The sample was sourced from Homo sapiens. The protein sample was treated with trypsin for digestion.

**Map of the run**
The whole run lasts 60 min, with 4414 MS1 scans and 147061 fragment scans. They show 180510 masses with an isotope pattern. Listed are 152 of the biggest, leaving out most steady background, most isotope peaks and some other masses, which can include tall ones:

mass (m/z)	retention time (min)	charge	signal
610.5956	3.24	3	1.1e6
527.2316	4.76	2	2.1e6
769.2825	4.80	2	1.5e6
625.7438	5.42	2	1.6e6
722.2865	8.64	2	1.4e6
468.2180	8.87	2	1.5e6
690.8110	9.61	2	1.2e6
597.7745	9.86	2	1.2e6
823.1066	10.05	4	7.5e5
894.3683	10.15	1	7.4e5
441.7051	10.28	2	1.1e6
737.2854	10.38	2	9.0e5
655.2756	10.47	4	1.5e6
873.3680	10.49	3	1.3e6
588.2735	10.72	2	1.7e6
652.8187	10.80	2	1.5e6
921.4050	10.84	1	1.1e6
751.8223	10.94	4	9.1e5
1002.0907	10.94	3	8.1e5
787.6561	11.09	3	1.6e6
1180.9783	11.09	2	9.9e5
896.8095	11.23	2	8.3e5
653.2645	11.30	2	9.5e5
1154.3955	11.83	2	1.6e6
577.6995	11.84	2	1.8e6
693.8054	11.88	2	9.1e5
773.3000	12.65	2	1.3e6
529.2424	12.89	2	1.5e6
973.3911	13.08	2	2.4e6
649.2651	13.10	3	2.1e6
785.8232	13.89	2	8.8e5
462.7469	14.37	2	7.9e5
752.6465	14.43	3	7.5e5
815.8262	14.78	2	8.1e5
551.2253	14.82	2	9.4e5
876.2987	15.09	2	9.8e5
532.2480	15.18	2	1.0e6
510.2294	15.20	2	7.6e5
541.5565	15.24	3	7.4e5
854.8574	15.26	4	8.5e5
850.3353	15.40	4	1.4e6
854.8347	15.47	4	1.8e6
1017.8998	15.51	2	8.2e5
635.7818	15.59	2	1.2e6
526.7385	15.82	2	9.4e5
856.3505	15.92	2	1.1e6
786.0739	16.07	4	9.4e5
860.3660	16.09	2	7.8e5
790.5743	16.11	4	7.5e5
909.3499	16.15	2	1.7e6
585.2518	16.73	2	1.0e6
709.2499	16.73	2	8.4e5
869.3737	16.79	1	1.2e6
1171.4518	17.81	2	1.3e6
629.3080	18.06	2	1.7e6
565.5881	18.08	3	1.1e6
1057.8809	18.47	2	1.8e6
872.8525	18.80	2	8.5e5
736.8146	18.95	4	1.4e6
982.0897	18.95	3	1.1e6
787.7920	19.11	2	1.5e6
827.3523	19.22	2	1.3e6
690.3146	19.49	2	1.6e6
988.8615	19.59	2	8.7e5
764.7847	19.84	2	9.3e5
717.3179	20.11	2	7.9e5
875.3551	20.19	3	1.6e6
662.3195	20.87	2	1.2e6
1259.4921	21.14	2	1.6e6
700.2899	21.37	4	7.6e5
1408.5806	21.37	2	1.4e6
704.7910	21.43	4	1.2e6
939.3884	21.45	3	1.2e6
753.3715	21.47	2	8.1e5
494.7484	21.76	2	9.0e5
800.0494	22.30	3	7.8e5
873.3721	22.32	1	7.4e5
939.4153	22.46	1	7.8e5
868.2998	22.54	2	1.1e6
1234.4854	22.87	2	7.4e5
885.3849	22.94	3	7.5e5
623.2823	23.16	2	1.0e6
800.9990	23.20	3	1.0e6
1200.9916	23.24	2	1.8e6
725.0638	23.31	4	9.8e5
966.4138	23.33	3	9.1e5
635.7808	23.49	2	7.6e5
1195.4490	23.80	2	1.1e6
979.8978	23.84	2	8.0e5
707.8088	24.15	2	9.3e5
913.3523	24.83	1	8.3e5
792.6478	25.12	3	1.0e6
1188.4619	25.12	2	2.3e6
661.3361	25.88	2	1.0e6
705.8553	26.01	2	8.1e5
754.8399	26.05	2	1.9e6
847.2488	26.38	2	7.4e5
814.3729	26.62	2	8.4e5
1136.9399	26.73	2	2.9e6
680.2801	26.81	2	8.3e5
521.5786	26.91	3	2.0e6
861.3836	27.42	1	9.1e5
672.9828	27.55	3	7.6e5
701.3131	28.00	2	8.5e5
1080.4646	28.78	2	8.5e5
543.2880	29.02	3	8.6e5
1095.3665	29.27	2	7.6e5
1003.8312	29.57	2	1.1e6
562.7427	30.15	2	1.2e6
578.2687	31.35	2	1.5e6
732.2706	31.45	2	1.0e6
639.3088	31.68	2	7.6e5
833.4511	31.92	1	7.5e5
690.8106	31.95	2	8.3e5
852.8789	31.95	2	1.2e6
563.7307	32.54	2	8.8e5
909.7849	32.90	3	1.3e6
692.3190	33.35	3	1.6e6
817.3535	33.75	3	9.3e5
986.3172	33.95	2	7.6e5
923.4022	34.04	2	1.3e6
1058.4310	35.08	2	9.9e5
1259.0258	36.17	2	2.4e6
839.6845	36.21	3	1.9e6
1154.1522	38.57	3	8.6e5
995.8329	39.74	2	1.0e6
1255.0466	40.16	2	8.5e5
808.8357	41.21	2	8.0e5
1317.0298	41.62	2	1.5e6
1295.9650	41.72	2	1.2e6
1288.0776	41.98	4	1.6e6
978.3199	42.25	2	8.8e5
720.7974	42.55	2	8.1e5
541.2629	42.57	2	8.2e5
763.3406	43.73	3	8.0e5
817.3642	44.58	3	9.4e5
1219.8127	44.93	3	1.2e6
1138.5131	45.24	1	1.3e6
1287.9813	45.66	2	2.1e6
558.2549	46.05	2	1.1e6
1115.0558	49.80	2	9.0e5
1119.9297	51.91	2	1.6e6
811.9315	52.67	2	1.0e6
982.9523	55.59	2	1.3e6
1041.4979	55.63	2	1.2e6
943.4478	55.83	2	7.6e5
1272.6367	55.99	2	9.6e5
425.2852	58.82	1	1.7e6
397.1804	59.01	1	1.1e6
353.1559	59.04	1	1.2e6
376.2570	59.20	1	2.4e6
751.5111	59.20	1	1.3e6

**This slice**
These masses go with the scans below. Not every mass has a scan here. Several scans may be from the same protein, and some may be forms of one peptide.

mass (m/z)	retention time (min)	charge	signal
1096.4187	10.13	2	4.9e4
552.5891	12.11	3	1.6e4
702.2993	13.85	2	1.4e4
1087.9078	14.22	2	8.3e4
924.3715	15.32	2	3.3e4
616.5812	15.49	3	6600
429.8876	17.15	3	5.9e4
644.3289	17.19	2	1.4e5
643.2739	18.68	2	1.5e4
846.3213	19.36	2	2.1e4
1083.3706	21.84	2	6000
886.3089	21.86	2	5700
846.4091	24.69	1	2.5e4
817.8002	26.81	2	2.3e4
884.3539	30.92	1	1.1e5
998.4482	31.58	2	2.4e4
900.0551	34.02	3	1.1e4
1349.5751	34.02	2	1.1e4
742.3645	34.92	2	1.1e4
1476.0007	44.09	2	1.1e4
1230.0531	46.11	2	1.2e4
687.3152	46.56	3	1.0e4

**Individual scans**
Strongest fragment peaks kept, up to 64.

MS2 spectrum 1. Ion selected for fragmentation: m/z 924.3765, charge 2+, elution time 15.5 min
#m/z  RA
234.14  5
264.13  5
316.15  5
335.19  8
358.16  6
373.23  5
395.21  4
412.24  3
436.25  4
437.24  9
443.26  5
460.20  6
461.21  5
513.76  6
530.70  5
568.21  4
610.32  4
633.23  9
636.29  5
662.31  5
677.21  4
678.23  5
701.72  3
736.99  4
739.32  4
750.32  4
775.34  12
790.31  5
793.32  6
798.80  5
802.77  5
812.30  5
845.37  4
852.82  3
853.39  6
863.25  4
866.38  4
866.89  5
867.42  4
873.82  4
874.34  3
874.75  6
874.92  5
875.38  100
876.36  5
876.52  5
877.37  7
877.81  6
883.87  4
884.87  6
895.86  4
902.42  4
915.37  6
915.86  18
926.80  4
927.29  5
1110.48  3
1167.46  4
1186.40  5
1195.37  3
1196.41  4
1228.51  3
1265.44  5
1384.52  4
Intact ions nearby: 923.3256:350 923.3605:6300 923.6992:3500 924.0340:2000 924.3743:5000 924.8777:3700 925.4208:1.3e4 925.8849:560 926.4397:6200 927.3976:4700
Match: RTHS(ph)DASDDEAFTTSK
Chance of being right: 0.45
Lower-ranked matches: RTHSDAS(ph)DDEAFTTSK 0.45
The peaks do not settle the modification site.
Peak identities (first sequence): 234.14 = y2 | 335.19 = y3 | 395.21 = b3 | 633.23 = b11(2+) | 798.80 = b14-H2O(2+) | 875.38 = precursor-H3PO4(2+) | 915.37 = precursor-H2O(2+) | 915.86 = precursor-NH3(2+) | 1167.46 = b11-H3PO4 | 1265.44 = b11

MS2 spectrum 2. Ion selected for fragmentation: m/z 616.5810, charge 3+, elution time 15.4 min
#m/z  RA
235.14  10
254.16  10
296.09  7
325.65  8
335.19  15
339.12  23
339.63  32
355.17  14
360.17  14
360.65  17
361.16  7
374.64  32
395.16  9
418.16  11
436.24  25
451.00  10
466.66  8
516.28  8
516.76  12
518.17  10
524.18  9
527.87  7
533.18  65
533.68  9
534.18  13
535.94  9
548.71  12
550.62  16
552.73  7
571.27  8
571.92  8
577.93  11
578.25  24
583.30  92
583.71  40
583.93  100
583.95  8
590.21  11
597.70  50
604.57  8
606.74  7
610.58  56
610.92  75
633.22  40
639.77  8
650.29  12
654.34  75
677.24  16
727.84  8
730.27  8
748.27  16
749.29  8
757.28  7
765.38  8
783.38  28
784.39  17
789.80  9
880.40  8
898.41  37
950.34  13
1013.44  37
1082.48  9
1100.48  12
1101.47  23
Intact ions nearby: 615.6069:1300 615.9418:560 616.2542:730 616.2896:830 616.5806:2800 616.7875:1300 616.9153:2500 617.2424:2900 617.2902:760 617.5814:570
Match: RTHS(ph)DASDDEAFTTSK
Chance of being right: 0.55
Lower-ranked matches: RT(ph)HSDASDDEAFTTSK 0.40
The peaks do not settle the modification site.
Peak identities (first sequence): 325.65 = b6-H3PO4(2+) | 335.19 = y3 | 339.12 = b5(2+) | 374.64 = b6(2+) | 418.16 = b7(2+) | 436.24 = y4 | 466.66 = b8-H2O(2+) | 524.18 = b9-H2O(2+) | 533.18 = b9(2+) | 548.71 = b10-H3PO4(2+) | 583.30 = y5 | 583.93 = precursor-H3PO4(3+) | 597.70 = b10(2+) | 610.58 = precursor-H2O(3+) | 610.92 = precursor-NH3(3+) | 633.22 = b11(2+) | 650.29 = b6-H3PO4 | 654.34 = y6 | 677.24 = b5 | 730.27 = b6-H2O | 748.27 = b6 | 757.28 = b13(2+) | 765.38 = y7-H2O | 783.38 = y7 | 880.40 = y8-H2O | 898.41 = y8 | 950.34 = b8 | 1013.44 = y9 | 1100.48 = y10

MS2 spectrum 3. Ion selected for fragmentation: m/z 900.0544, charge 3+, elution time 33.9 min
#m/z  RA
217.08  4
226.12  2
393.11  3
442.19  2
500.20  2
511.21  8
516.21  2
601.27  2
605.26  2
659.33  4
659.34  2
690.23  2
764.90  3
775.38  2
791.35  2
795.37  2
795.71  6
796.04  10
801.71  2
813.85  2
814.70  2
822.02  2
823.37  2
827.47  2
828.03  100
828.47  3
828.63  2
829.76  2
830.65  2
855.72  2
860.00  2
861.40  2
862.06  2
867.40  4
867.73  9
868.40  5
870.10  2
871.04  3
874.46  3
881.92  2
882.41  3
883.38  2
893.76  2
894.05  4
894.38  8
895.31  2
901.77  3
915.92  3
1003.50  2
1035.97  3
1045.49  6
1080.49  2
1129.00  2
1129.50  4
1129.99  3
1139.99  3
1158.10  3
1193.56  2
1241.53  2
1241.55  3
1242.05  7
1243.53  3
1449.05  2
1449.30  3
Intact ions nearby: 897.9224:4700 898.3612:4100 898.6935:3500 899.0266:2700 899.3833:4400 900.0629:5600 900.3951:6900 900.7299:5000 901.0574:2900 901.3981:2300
Match: SEPQS(ph)PTEELSEAETESKPQTEGK
Chance of being right: 0.90
Peak identities: 217.08 = b2 | 442.19 = b4 | 511.21 = b5-H3PO4 | 659.34 = y6 | 828.03 = y22(3+) | 867.40 = precursor-H3PO4(3+) | 871.04 = y23(3+) | 874.46 = y8 | 881.92 = y16(2+) | 894.05 = precursor-H2O(3+) | 894.38 = precursor-NH3(3+) | 1003.50 = y9 | 1045.49 = y19(2+) | 1080.49 = b10-H3PO4 | 1129.00 = y20(2+) | 1129.50 = y20(2+) isotope | 1241.55 = y22(2+) | 1242.05 = y22(2+) isotope

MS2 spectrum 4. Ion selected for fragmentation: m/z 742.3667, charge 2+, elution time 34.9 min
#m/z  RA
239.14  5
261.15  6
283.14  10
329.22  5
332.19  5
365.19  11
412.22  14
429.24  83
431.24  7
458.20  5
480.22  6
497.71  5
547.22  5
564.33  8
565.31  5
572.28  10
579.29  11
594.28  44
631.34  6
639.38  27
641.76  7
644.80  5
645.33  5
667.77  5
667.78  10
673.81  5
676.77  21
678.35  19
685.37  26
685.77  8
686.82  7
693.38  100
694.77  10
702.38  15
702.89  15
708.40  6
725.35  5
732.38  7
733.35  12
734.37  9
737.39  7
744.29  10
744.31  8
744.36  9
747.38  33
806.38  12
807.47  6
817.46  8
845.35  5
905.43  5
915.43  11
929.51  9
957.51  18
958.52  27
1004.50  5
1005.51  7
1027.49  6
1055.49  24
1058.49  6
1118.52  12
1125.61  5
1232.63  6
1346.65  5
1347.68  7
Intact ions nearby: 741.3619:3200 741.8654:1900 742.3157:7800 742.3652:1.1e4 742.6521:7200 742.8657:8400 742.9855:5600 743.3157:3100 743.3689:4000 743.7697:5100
Match: HNLDVVS(ph)PIPANK
Chance of being right: 0.99
Peak identities: 261.15 = y2 | 283.14 = internal PAN | 332.19 = y3 | 365.19 = b3 | 412.22 = y4-NH3 | 429.24 = y4 | 480.22 = b4 | 579.29 = b5 | 639.38 = y6 | 678.35 = b6 | 693.38 = precursor-H3PO4(2+) | 708.40 = y7-H3PO4 | 733.35 = precursor-H2O(2+) | 747.38 = b7-H3PO4 | 806.38 = y7 | 807.47 = y8-H3PO4 | 845.35 = b7 | 905.43 = y8 | 957.51 = b9-H3PO4 | 1004.50 = y9 | 1027.49 = a9 | 1055.49 = b9 | 1125.61 = b11-H3PO4 | 1232.63 = y11 | 1346.65 = y12

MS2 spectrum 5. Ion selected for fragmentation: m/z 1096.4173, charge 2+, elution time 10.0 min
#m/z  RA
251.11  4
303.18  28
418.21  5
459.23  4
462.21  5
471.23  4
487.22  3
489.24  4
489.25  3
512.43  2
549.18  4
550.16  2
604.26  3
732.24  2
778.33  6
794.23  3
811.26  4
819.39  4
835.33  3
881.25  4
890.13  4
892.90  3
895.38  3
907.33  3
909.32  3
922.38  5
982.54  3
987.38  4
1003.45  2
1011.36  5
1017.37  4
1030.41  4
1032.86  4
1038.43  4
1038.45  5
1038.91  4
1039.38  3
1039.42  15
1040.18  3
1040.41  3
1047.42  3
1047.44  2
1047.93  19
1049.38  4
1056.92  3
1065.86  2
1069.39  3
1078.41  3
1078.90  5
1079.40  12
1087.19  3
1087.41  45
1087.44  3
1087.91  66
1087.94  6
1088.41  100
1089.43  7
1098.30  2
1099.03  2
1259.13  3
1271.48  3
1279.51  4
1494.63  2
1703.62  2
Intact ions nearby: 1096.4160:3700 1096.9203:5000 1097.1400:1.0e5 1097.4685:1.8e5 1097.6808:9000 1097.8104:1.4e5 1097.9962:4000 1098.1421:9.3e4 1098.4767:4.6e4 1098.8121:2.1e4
Match: QRS(ph)DDESPSTSSGSSDADQR
Chance of being right: 0.65
Lower-ranked matches: QRSDDES(ph)PSTSSGSSDADQR 0.10; QRSDDESPSTS(ph)SGSSDADQR 0.05
The peaks do not settle the modification site.
Peak identities (first sequence): 303.18 = y2 | 418.21 = y3 | 471.23 = y4-H2O | 489.24 = y4 | 549.18 = b4-H2O | 550.16 = b4-NH3 | 604.26 = y5 | 778.33 = y7 | 794.23 = b6-NH3 | 811.26 = b6 | 881.25 = b7-NH3 | 922.38 = y9 | 1047.44 = precursor-H3PO4(2+) | 1087.41 = precursor-H2O(2+) | 1087.91 = precursor-NH3(2+) | 1088.41 = precursor-NH3(2+) isotope | 1703.62 = b16

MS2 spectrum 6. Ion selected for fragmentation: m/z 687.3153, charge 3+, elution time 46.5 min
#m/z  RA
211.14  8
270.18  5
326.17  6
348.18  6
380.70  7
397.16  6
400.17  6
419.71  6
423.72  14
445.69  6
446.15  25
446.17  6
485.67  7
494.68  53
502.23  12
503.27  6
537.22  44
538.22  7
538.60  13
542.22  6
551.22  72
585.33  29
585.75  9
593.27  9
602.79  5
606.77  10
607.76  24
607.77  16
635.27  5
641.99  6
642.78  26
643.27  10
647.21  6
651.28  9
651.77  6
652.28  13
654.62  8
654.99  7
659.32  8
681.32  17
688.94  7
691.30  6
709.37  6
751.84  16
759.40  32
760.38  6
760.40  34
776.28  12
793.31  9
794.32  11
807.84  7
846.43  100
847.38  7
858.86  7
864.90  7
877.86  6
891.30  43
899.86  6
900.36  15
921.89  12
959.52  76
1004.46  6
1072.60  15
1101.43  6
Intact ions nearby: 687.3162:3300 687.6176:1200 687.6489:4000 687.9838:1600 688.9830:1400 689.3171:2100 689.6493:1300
Match: HRGS(ph)EEDPLLSPVETWK
Chance of being right: 0.90
Peak identities: 211.14 = internal PL | 326.17 = internal DPL | 423.72 = y7(2+) | 445.69 = b8-H3PO4(2+) | 446.15 = b7(2+) | 485.67 = b8-H2O(2+) | 494.68 = b8(2+) | 502.23 = b9-H3PO4(2+) | 542.22 = b9-H2O(2+) | 551.22 = b9(2+) | 585.33 = y10(2+) | 607.76 = b10(2+) | 651.28 = b11(2+) | 681.32 = precursor-H2O(3+) | 759.40 = y6 | 776.28 = b6 | 846.43 = y7 | 891.30 = b7 | 959.52 = y8 | 1072.60 = y9 | 1101.43 = b9

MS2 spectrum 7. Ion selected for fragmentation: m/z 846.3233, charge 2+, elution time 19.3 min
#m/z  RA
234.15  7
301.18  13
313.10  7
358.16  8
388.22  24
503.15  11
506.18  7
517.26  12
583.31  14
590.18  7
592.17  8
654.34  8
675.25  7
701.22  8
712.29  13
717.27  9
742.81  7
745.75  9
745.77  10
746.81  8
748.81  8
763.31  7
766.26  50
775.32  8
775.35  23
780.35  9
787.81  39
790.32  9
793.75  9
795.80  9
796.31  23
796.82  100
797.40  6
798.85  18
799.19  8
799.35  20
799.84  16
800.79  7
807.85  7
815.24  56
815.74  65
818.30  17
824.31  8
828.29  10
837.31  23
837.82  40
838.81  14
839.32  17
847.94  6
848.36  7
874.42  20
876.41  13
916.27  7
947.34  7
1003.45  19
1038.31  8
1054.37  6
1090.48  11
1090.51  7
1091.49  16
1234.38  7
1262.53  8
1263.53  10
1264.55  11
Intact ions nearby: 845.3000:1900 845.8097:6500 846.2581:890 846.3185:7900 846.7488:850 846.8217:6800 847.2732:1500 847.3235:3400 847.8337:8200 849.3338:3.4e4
Match: THS(ph)DASDDEAFTTSK
Chance of being right: 0.75
Lower-ranked matches: T(ph)HSDASDDEAFTTSK 0.10; THSDAS(ph)DDEAFTTSK 0.05
The peaks do not settle the modification site.
Peak identities (first sequence): 234.15 = y2 | 506.18 = b10-H3PO4(2+) | 583.31 = y5 | 592.17 = b5 | 654.34 = y6 | 746.81 = y14-H3PO4(2+) | 795.80 = y14(2+) | 837.31 = precursor-H2O(2+) | 837.82 = precursor-NH3(2+) | 1038.31 = b9

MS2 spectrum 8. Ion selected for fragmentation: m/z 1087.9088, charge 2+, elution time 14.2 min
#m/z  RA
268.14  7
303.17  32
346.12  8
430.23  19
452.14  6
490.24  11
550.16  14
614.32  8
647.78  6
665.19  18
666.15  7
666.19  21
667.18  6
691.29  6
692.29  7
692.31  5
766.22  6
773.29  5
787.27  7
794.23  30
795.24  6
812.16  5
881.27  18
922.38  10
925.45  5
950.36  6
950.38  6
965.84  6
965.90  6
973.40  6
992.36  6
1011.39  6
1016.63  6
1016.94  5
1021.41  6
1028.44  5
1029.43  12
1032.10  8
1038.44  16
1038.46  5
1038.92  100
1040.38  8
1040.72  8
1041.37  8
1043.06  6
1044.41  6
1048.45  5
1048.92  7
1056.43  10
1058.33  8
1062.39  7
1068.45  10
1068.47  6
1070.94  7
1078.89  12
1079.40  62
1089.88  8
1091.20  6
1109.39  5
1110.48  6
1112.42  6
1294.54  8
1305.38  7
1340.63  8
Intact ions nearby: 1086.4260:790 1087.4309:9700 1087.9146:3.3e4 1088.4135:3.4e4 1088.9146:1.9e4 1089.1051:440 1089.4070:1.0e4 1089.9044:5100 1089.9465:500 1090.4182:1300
Match: (pyro)-QRS(ph)DDESPSTSSGSSDADQR
Chance of being right: 0.90
Peak identities: 268.14 = b2 | 303.17 = y2 | 550.16 = b4 | 647.78 = y13(2+) | 665.19 = b5 | 691.29 = y6 | 794.23 = b6 | 881.27 = b7 | 922.38 = y9 | 992.36 = b19-NH3(2+) | 1038.92 = precursor-H3PO4(2+) | 1078.89 = precursor-H2O(2+) | 1079.40 = precursor-NH3(2+) | 1110.48 = y11 | 1294.54 = y13

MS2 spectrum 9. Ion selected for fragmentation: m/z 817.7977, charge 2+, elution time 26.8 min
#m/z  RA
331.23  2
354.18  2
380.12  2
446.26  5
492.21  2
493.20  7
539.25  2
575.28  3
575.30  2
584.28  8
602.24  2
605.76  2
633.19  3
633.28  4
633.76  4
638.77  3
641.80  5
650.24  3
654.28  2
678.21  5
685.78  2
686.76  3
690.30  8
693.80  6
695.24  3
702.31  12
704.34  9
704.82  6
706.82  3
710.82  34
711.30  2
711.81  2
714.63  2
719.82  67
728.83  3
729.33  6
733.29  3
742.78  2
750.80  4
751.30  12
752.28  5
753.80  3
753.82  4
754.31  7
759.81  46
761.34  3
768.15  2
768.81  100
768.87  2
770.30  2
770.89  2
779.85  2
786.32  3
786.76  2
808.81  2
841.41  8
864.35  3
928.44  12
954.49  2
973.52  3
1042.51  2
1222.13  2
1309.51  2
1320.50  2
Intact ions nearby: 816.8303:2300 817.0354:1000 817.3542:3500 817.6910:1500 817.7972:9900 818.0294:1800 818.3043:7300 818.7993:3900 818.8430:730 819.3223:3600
Match: S(ph)SDGS(ph)LSHEEDLAK
Chance of being right: 0.65
Lower-ranked matches: SS(ph)DGS(ph)LSHEEDLAK 0.30
The peaks do not settle the modification site.
Peak identities (first sequence): 331.23 = y3 | 446.26 = y4 | 575.30 = y5 | 584.28 = y11-H3PO4(2+) | 633.28 = y11(2+) | 641.80 = y12-H3PO4(2+) | 704.34 = y6 | 768.81 = precursor-H3PO4(2+) | 808.81 = precursor-H2O(2+) | 841.41 = y7 | 928.44 = y8

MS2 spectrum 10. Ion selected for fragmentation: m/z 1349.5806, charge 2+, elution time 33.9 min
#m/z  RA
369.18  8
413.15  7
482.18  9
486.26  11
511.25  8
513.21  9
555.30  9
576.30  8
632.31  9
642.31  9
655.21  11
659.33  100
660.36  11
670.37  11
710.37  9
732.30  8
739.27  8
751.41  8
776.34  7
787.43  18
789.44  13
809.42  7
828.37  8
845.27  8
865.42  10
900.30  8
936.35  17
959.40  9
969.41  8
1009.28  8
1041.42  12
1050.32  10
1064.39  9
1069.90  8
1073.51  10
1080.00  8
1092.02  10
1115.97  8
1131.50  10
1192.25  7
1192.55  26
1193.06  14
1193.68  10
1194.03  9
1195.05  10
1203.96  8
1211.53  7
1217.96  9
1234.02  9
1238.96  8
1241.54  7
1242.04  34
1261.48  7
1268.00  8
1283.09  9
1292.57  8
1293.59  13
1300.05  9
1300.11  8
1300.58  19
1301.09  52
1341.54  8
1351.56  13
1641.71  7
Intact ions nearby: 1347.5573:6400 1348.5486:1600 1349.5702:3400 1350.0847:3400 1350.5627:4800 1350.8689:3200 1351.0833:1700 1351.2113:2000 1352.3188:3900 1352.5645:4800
Match: SEPQSPTEELSEAETES(ph)KPQTEGK
Chance of being right: 0.20
Lower-ranked matches: SEPQS(ph)PTEELSEAETESKPQTEGK 0.15; SEPQSPTEELSEAET(ph)ESKPQTEGK 0.10; SEPQSPTEELS(ph)EAETESKPQTEGK 0.10
The peaks do not settle the modification site.
Peak identities (first sequence): 511.25 = internal PQSPT | 642.31 = y6-NH3 | 659.33 = y6 | 787.43 = y7 | 1080.00 = y20-H3PO4(2+) | 1192.55 = y22-H3PO4(2+) | 1241.54 = y22(2+) | 1268.00 = b23-NH3(2+) | 1300.58 = precursor-H3PO4(2+) | 1301.09 = precursor-H3PO4(2+) isotope

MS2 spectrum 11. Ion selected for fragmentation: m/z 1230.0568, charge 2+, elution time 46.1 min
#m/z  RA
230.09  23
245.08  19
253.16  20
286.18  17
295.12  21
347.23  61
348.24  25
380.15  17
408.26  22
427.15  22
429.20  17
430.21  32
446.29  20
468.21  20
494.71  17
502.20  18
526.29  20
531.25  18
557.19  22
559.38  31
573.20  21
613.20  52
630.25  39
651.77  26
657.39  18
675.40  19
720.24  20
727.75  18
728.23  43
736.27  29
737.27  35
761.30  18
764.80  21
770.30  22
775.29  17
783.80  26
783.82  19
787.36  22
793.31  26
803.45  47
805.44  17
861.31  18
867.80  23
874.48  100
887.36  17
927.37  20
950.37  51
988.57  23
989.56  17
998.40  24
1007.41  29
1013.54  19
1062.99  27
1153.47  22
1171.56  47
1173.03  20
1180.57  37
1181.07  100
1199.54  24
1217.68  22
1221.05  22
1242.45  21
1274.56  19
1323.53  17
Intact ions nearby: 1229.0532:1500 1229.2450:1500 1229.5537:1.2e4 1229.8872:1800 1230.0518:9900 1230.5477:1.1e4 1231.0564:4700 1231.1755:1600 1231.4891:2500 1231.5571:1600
Match: none found

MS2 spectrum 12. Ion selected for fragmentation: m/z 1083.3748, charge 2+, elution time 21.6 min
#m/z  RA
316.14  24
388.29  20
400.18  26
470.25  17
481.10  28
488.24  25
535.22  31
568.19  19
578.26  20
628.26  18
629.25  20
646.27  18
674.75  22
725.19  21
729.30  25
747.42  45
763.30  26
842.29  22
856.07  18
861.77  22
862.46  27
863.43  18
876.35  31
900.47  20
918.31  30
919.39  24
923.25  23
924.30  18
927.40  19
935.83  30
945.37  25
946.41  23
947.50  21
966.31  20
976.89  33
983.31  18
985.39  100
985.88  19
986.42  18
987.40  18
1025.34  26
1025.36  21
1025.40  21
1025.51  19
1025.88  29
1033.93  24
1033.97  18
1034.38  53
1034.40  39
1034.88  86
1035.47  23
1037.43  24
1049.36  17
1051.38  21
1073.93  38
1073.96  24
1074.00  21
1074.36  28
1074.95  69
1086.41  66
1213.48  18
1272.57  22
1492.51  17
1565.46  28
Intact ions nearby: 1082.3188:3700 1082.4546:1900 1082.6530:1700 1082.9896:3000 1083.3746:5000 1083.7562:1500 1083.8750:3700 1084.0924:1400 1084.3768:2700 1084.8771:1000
Match: VTDENS(ph)ES(ph)DS(ph)DTEEKLK
Chance of being right: 0.75
Lower-ranked matches: VT(ph)DENSES(ph)DS(ph)DTEEKLK 0.10
The peaks do not settle the modification site.
Peak identities (first sequence): 388.29 = y3 | 628.26 = b6-H3PO4 | 747.42 = y6 | 862.46 = y7 | 924.30 = b8-H3PO4 | 983.31 = y15(2+) | 1025.34 = y16-NH3(2+) | 1034.40 = precursor-H3PO4(2+) | 1074.36 = precursor-H2O(2+) | 1213.48 = y10-H3PO4

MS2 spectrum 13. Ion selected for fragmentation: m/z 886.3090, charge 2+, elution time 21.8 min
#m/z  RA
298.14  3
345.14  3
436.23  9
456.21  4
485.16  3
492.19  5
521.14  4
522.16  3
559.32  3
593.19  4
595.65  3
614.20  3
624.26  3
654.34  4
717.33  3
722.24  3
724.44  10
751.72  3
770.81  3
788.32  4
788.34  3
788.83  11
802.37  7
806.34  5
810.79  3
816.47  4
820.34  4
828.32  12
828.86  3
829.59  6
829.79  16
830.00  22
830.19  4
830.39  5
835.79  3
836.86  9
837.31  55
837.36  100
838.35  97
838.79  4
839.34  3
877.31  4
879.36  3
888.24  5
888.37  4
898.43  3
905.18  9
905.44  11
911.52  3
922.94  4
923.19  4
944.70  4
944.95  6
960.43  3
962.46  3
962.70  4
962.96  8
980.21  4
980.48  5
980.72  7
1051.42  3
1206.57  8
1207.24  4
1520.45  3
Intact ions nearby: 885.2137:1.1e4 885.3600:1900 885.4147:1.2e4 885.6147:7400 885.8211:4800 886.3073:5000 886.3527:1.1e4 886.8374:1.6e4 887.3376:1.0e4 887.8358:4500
Match: T(ph)HSDAS(ph)DDEAFTTSK
Chance of being right: 0.60
Lower-ranked matches: THS(ph)DAS(ph)DDEAFTTSK 0.20; T(ph)HS(ph)DASDDEAFTTSK 0.05
The peaks do not settle the modification site.
Peak identities (first sequence): 436.23 = y4 | 521.14 = b4 | 654.34 = y6 | 837.31 = precursor-H3PO4(2+) | 877.31 = precursor-H2O(2+) | 898.43 = y8 | 1520.45 = b13-H2O

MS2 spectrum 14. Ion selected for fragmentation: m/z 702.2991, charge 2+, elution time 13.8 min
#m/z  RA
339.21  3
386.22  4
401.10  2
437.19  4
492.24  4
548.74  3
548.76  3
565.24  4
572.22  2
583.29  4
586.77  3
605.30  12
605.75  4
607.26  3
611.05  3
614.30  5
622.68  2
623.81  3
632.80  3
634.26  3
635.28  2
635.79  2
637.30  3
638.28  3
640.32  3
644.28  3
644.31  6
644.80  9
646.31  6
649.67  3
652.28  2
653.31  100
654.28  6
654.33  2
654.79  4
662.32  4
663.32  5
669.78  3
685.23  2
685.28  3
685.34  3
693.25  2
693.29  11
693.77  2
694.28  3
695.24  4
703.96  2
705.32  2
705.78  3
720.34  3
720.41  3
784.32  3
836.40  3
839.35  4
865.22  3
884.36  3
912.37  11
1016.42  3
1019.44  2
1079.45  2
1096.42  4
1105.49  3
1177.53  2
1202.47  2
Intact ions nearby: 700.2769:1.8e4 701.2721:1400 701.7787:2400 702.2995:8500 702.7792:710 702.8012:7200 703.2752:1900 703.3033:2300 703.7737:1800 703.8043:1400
Match: RLS(ph)QSMESNSGK
Chance of being right: 0.90
Peak identities: 339.21 = b3-H3PO4 | 437.19 = b3 | 492.24 = y5 | 565.24 = b4 | 652.28 = b5 | 653.31 = precursor-H3PO4(2+) | 685.34 = b6-H3PO4 | 693.29 = precursor-H2O(2+) | 839.35 = y8 | 912.37 = b7 | 1096.42 = b9-NH3

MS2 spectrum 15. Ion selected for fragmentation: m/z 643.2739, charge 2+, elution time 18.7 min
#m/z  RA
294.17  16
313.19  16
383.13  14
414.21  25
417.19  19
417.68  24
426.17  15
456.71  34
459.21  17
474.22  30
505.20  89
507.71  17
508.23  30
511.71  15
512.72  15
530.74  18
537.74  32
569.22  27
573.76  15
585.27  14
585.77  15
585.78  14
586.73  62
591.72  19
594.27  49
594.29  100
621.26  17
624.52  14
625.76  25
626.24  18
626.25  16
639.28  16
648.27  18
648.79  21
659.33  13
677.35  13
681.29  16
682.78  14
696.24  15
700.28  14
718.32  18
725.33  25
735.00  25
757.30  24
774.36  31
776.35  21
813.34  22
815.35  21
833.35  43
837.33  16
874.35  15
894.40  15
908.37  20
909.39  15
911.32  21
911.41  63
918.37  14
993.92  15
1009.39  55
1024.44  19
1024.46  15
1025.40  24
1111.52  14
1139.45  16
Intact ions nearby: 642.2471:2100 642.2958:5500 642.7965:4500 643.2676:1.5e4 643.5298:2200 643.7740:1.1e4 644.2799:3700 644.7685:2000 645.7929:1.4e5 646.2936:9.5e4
Match: LYHDS(ph)TNIDK
Chance of being right: 0.90
Lower-ranked matches: LYHDST(ph)NIDK 0.10
The peaks do not settle the modification site.
Peak identities (first sequence): 414.21 = b3 | 505.20 = y8(2+) | 537.74 = y9-H3PO4(2+) | 586.73 = y9(2+) | 594.29 = precursor-H3PO4(2+) | 659.33 = y6-H3PO4 | 696.24 = b5 | 757.30 = y6 | 774.36 = y7-H3PO4 | 813.34 = b7-H3PO4 | 911.32 = b7 | 911.41 = y8-H3PO4 | 1009.39 = y8 | 1139.45 = b9

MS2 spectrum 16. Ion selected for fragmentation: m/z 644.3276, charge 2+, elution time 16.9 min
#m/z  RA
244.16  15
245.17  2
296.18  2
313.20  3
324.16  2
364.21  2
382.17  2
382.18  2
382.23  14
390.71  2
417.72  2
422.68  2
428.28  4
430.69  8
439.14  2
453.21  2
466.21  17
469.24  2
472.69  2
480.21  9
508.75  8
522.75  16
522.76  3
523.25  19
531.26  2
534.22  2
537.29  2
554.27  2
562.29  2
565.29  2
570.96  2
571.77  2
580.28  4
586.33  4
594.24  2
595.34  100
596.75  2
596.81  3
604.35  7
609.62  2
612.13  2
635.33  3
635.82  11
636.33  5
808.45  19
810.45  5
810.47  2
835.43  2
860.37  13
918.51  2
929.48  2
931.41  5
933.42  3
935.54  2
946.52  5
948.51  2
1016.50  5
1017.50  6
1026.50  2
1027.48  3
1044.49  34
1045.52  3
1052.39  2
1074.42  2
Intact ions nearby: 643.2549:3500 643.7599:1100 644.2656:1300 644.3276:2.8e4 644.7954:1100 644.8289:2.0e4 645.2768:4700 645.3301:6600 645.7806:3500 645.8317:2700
Match: RRS(ph)PPADAIPK
Chance of being right: 0.99
Peak identities: 244.16 = y2 | 296.18 = b2-NH3 | 313.20 = b2 | 382.23 = b3-H3PO4 | 428.28 = y4 | 430.69 = b7(2+) | 466.21 = b8(2+) | 480.21 = b3 | 522.75 = b9(2+) | 523.25 = b9(2+) isotope | 565.29 = internal PPADAI | 595.34 = precursor-H3PO4(2+) | 635.33 = precursor-H2O(2+) | 635.82 = precursor-NH3(2+) | 808.45 = y8 | 860.37 = b7 | 931.41 = b8 | 946.52 = b9-H3PO4 | 1016.50 = a9 | 1017.50 = a9 isotope | 1026.50 = b9-H2O | 1027.48 = b9-NH3 | 1044.49 = b9

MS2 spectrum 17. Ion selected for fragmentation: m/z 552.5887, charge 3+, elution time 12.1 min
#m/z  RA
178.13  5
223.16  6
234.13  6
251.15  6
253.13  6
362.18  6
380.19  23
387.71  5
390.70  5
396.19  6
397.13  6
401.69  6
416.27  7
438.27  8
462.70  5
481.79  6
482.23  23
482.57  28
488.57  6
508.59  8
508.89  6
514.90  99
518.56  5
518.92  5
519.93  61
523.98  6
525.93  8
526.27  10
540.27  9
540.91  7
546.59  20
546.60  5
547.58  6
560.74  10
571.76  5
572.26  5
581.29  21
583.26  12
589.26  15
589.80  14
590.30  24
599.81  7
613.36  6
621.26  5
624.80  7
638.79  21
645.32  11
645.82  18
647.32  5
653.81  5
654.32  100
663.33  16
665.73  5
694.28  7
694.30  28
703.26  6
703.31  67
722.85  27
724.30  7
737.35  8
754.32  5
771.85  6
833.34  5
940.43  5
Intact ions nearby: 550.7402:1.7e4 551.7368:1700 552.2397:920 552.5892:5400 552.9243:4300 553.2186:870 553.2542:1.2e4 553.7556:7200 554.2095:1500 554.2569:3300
Match: LHEVGHERDS(ph)LQR
Chance of being right: 0.99
Peak identities: 223.16 = a2 | 251.15 = b2 | 362.18 = b3-H2O | 380.19 = b3 | 401.69 = b7(2+) | 514.90 = y12(3+) | 519.93 = precursor-H3PO4(3+) | 540.27 = y9-H3PO4(2+) | 546.59 = precursor-H2O(3+) | 571.76 = b10-H3PO4(2+) | 572.26 = b10-H3PO4(2+) isotope | 583.26 = y4 | 589.26 = y9(2+) | 589.80 = y10-H3PO4(2+) | 638.79 = y10(2+) | 654.32 = y11-H3PO4(2+) | 694.30 = y11-H2O(2+) | 703.31 = y11(2+) | 722.85 = y12-H3PO4(2+) | 771.85 = y12(2+)

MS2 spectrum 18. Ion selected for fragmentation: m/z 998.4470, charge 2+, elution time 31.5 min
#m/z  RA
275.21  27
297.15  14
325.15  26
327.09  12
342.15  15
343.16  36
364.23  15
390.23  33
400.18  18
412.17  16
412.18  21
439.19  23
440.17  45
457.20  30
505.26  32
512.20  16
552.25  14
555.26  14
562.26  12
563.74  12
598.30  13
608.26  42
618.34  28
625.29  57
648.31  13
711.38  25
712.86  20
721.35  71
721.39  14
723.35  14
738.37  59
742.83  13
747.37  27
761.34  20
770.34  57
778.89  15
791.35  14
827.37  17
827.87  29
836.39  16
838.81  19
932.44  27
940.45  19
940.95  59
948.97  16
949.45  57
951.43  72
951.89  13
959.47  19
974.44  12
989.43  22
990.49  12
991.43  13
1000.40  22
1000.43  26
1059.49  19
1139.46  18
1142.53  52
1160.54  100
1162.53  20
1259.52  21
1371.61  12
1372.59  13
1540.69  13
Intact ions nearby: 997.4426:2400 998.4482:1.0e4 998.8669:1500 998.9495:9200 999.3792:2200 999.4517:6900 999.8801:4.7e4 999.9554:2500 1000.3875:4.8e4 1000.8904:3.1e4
Match: GGIDNPAITS(ph)DQELDDKK
Chance of being right: 0.98
Peak identities: 275.21 = y2 | 325.15 = b4-H2O | 343.16 = b4 | 390.23 = y3 | 439.19 = b5-H2O | 440.17 = b5-NH3 | 457.20 = b5 | 505.26 = y4 | 608.26 = b7-NH3 | 618.34 = y5 | 625.29 = b7 | 721.35 = b8-NH3 | 738.37 = b8 | 747.37 = y6 | 761.34 = y13-H2O(2+) | 770.34 = y13(2+) | 827.37 = y14(2+) | 827.87 = y14(2+) isotope | 932.44 = y16-H2O(2+) | 949.45 = precursor-H3PO4(2+) | 989.43 = precursor-H2O(2+) | 990.49 = y8 | 1059.49 = y9-H3PO4 | 1139.46 = y9-H2O | 1160.54 = y10-H3PO4 | 1371.61 = y11

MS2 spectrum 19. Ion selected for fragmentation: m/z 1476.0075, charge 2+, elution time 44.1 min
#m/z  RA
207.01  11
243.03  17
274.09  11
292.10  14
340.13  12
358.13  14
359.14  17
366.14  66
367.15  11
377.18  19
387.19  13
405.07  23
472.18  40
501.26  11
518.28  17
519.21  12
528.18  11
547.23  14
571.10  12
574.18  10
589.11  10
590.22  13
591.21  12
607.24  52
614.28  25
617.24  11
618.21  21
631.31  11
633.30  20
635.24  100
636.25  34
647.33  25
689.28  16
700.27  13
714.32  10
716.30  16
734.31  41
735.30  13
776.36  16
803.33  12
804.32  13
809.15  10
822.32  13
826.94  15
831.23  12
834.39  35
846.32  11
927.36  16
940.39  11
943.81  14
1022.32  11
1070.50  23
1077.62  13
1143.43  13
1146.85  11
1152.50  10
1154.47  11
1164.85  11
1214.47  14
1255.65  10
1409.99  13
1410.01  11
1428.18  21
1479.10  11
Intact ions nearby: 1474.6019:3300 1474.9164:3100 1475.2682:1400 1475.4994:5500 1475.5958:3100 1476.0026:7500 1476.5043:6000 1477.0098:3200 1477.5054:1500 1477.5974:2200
Match: NQDNYVSWS(ph)DS(ph)EDDDEDEEIEEK selected as M+1
Chance of being right: 0.35
Lower-ranked matches: NQDNYVS(ph)WSDS(ph)EDDDEDEEIEEK selected as M+1 0.25; NQDNYVS(ph)WS(ph)DSEDDDEDEEIEEK selected as M+1 0.25
The peaks do not settle the modification site.
Peak identities (first sequence): 340.13 = b3-H2O | 358.13 = b3 | 377.18 = internal NYV | 387.19 = y3-H2O | 472.18 = b4 | 501.26 = y4-NH3 | 518.28 = y4 | 607.24 = a5 | 617.24 = b5-H2O | 618.21 = b5-NH3 | 635.24 = b5 | 647.33 = y5 | 716.30 = b6-H2O | 734.31 = b6 | 776.36 = y6 | 803.33 = b7-H2O | 804.32 = b7-NH3

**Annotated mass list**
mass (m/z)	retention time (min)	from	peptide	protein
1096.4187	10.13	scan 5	QRS(ph)DDESPSTSSGSSDADQR (site uncertain)	UBE2E3
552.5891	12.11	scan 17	LHEVGHERDS(ph)LQR	PPFIA1
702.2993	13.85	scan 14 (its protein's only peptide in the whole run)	RLS(ph)QSMESNSGK	DENND2A (rests on one peptide)
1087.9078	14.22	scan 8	(pyro)-QRS(ph)DDESPSTSSGSSDADQR	UBE2E3
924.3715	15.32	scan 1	RTHS(ph)DASDDEAFTTSK (site uncertain)	ARHGAP5
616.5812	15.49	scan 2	RTHS(ph)DASDDEAFTTSK (site uncertain)	ARHGAP5
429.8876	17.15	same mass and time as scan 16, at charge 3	RRS(ph)PPADAIPK	RCC1 (or a close relative)
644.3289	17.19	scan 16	RRS(ph)PPADAIPK	RCC1 (or a close relative)
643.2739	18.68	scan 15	LYHDS(ph)TNIDK (site uncertain)	ARHGAP5
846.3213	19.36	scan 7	THS(ph)DASDDEAFTTSK (site uncertain)	ARHGAP5
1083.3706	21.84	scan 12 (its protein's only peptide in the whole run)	VTDENS(ph)ES(ph)DS(ph)DTEEKLK (uncertain)	DENND2A, if the peptide is right (rests on one peptide)
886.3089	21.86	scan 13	T(ph)HSDAS(ph)DDEAFTTSK (site uncertain)	ARHGAP5
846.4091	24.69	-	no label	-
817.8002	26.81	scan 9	S(ph)SDGS(ph)LSHEEDLAK (site uncertain)	PPFIA1
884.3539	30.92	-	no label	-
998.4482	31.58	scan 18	GGIDNPAITS(ph)DQELDDKK	ARHGAP5
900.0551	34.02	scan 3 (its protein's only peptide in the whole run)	SEPQS(ph)PTEELSEAETESKPQTEGK	SNX19 (rests on one peptide)
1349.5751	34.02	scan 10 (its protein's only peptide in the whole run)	SEPQSPTEELSEAETES(ph)KPQTEGK (only a guess)	SNX19, if the peptide is right (rests on one peptide)
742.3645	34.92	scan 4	HNLDVVS(ph)PIPANK	ARHGAP5
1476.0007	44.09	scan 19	NQDNYVSWS(ph)DS(ph)EDDDEDEEIEEK selected as M+1 (site uncertain)	DICER1
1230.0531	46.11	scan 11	no label	-
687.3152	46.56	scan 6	HRGS(ph)EEDPLLSPVETWK	ARHGAP5

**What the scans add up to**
- Scans 1, 2, 4, 6, 7, 13, 15 and 18: 6 peptides of Rho GTPase-activating protein 5 (ARHGAP5, Q13017). These scans cover residues 586-595, 759-771, 1170-1185 and 1192-1226 of its 1502 residues.
- Scans 9 and 17: 2 peptides of Liprin-alpha-1 (PPFIA1, Q13136). These scans cover residues 68-80 and 238-251 of its 1202 residues.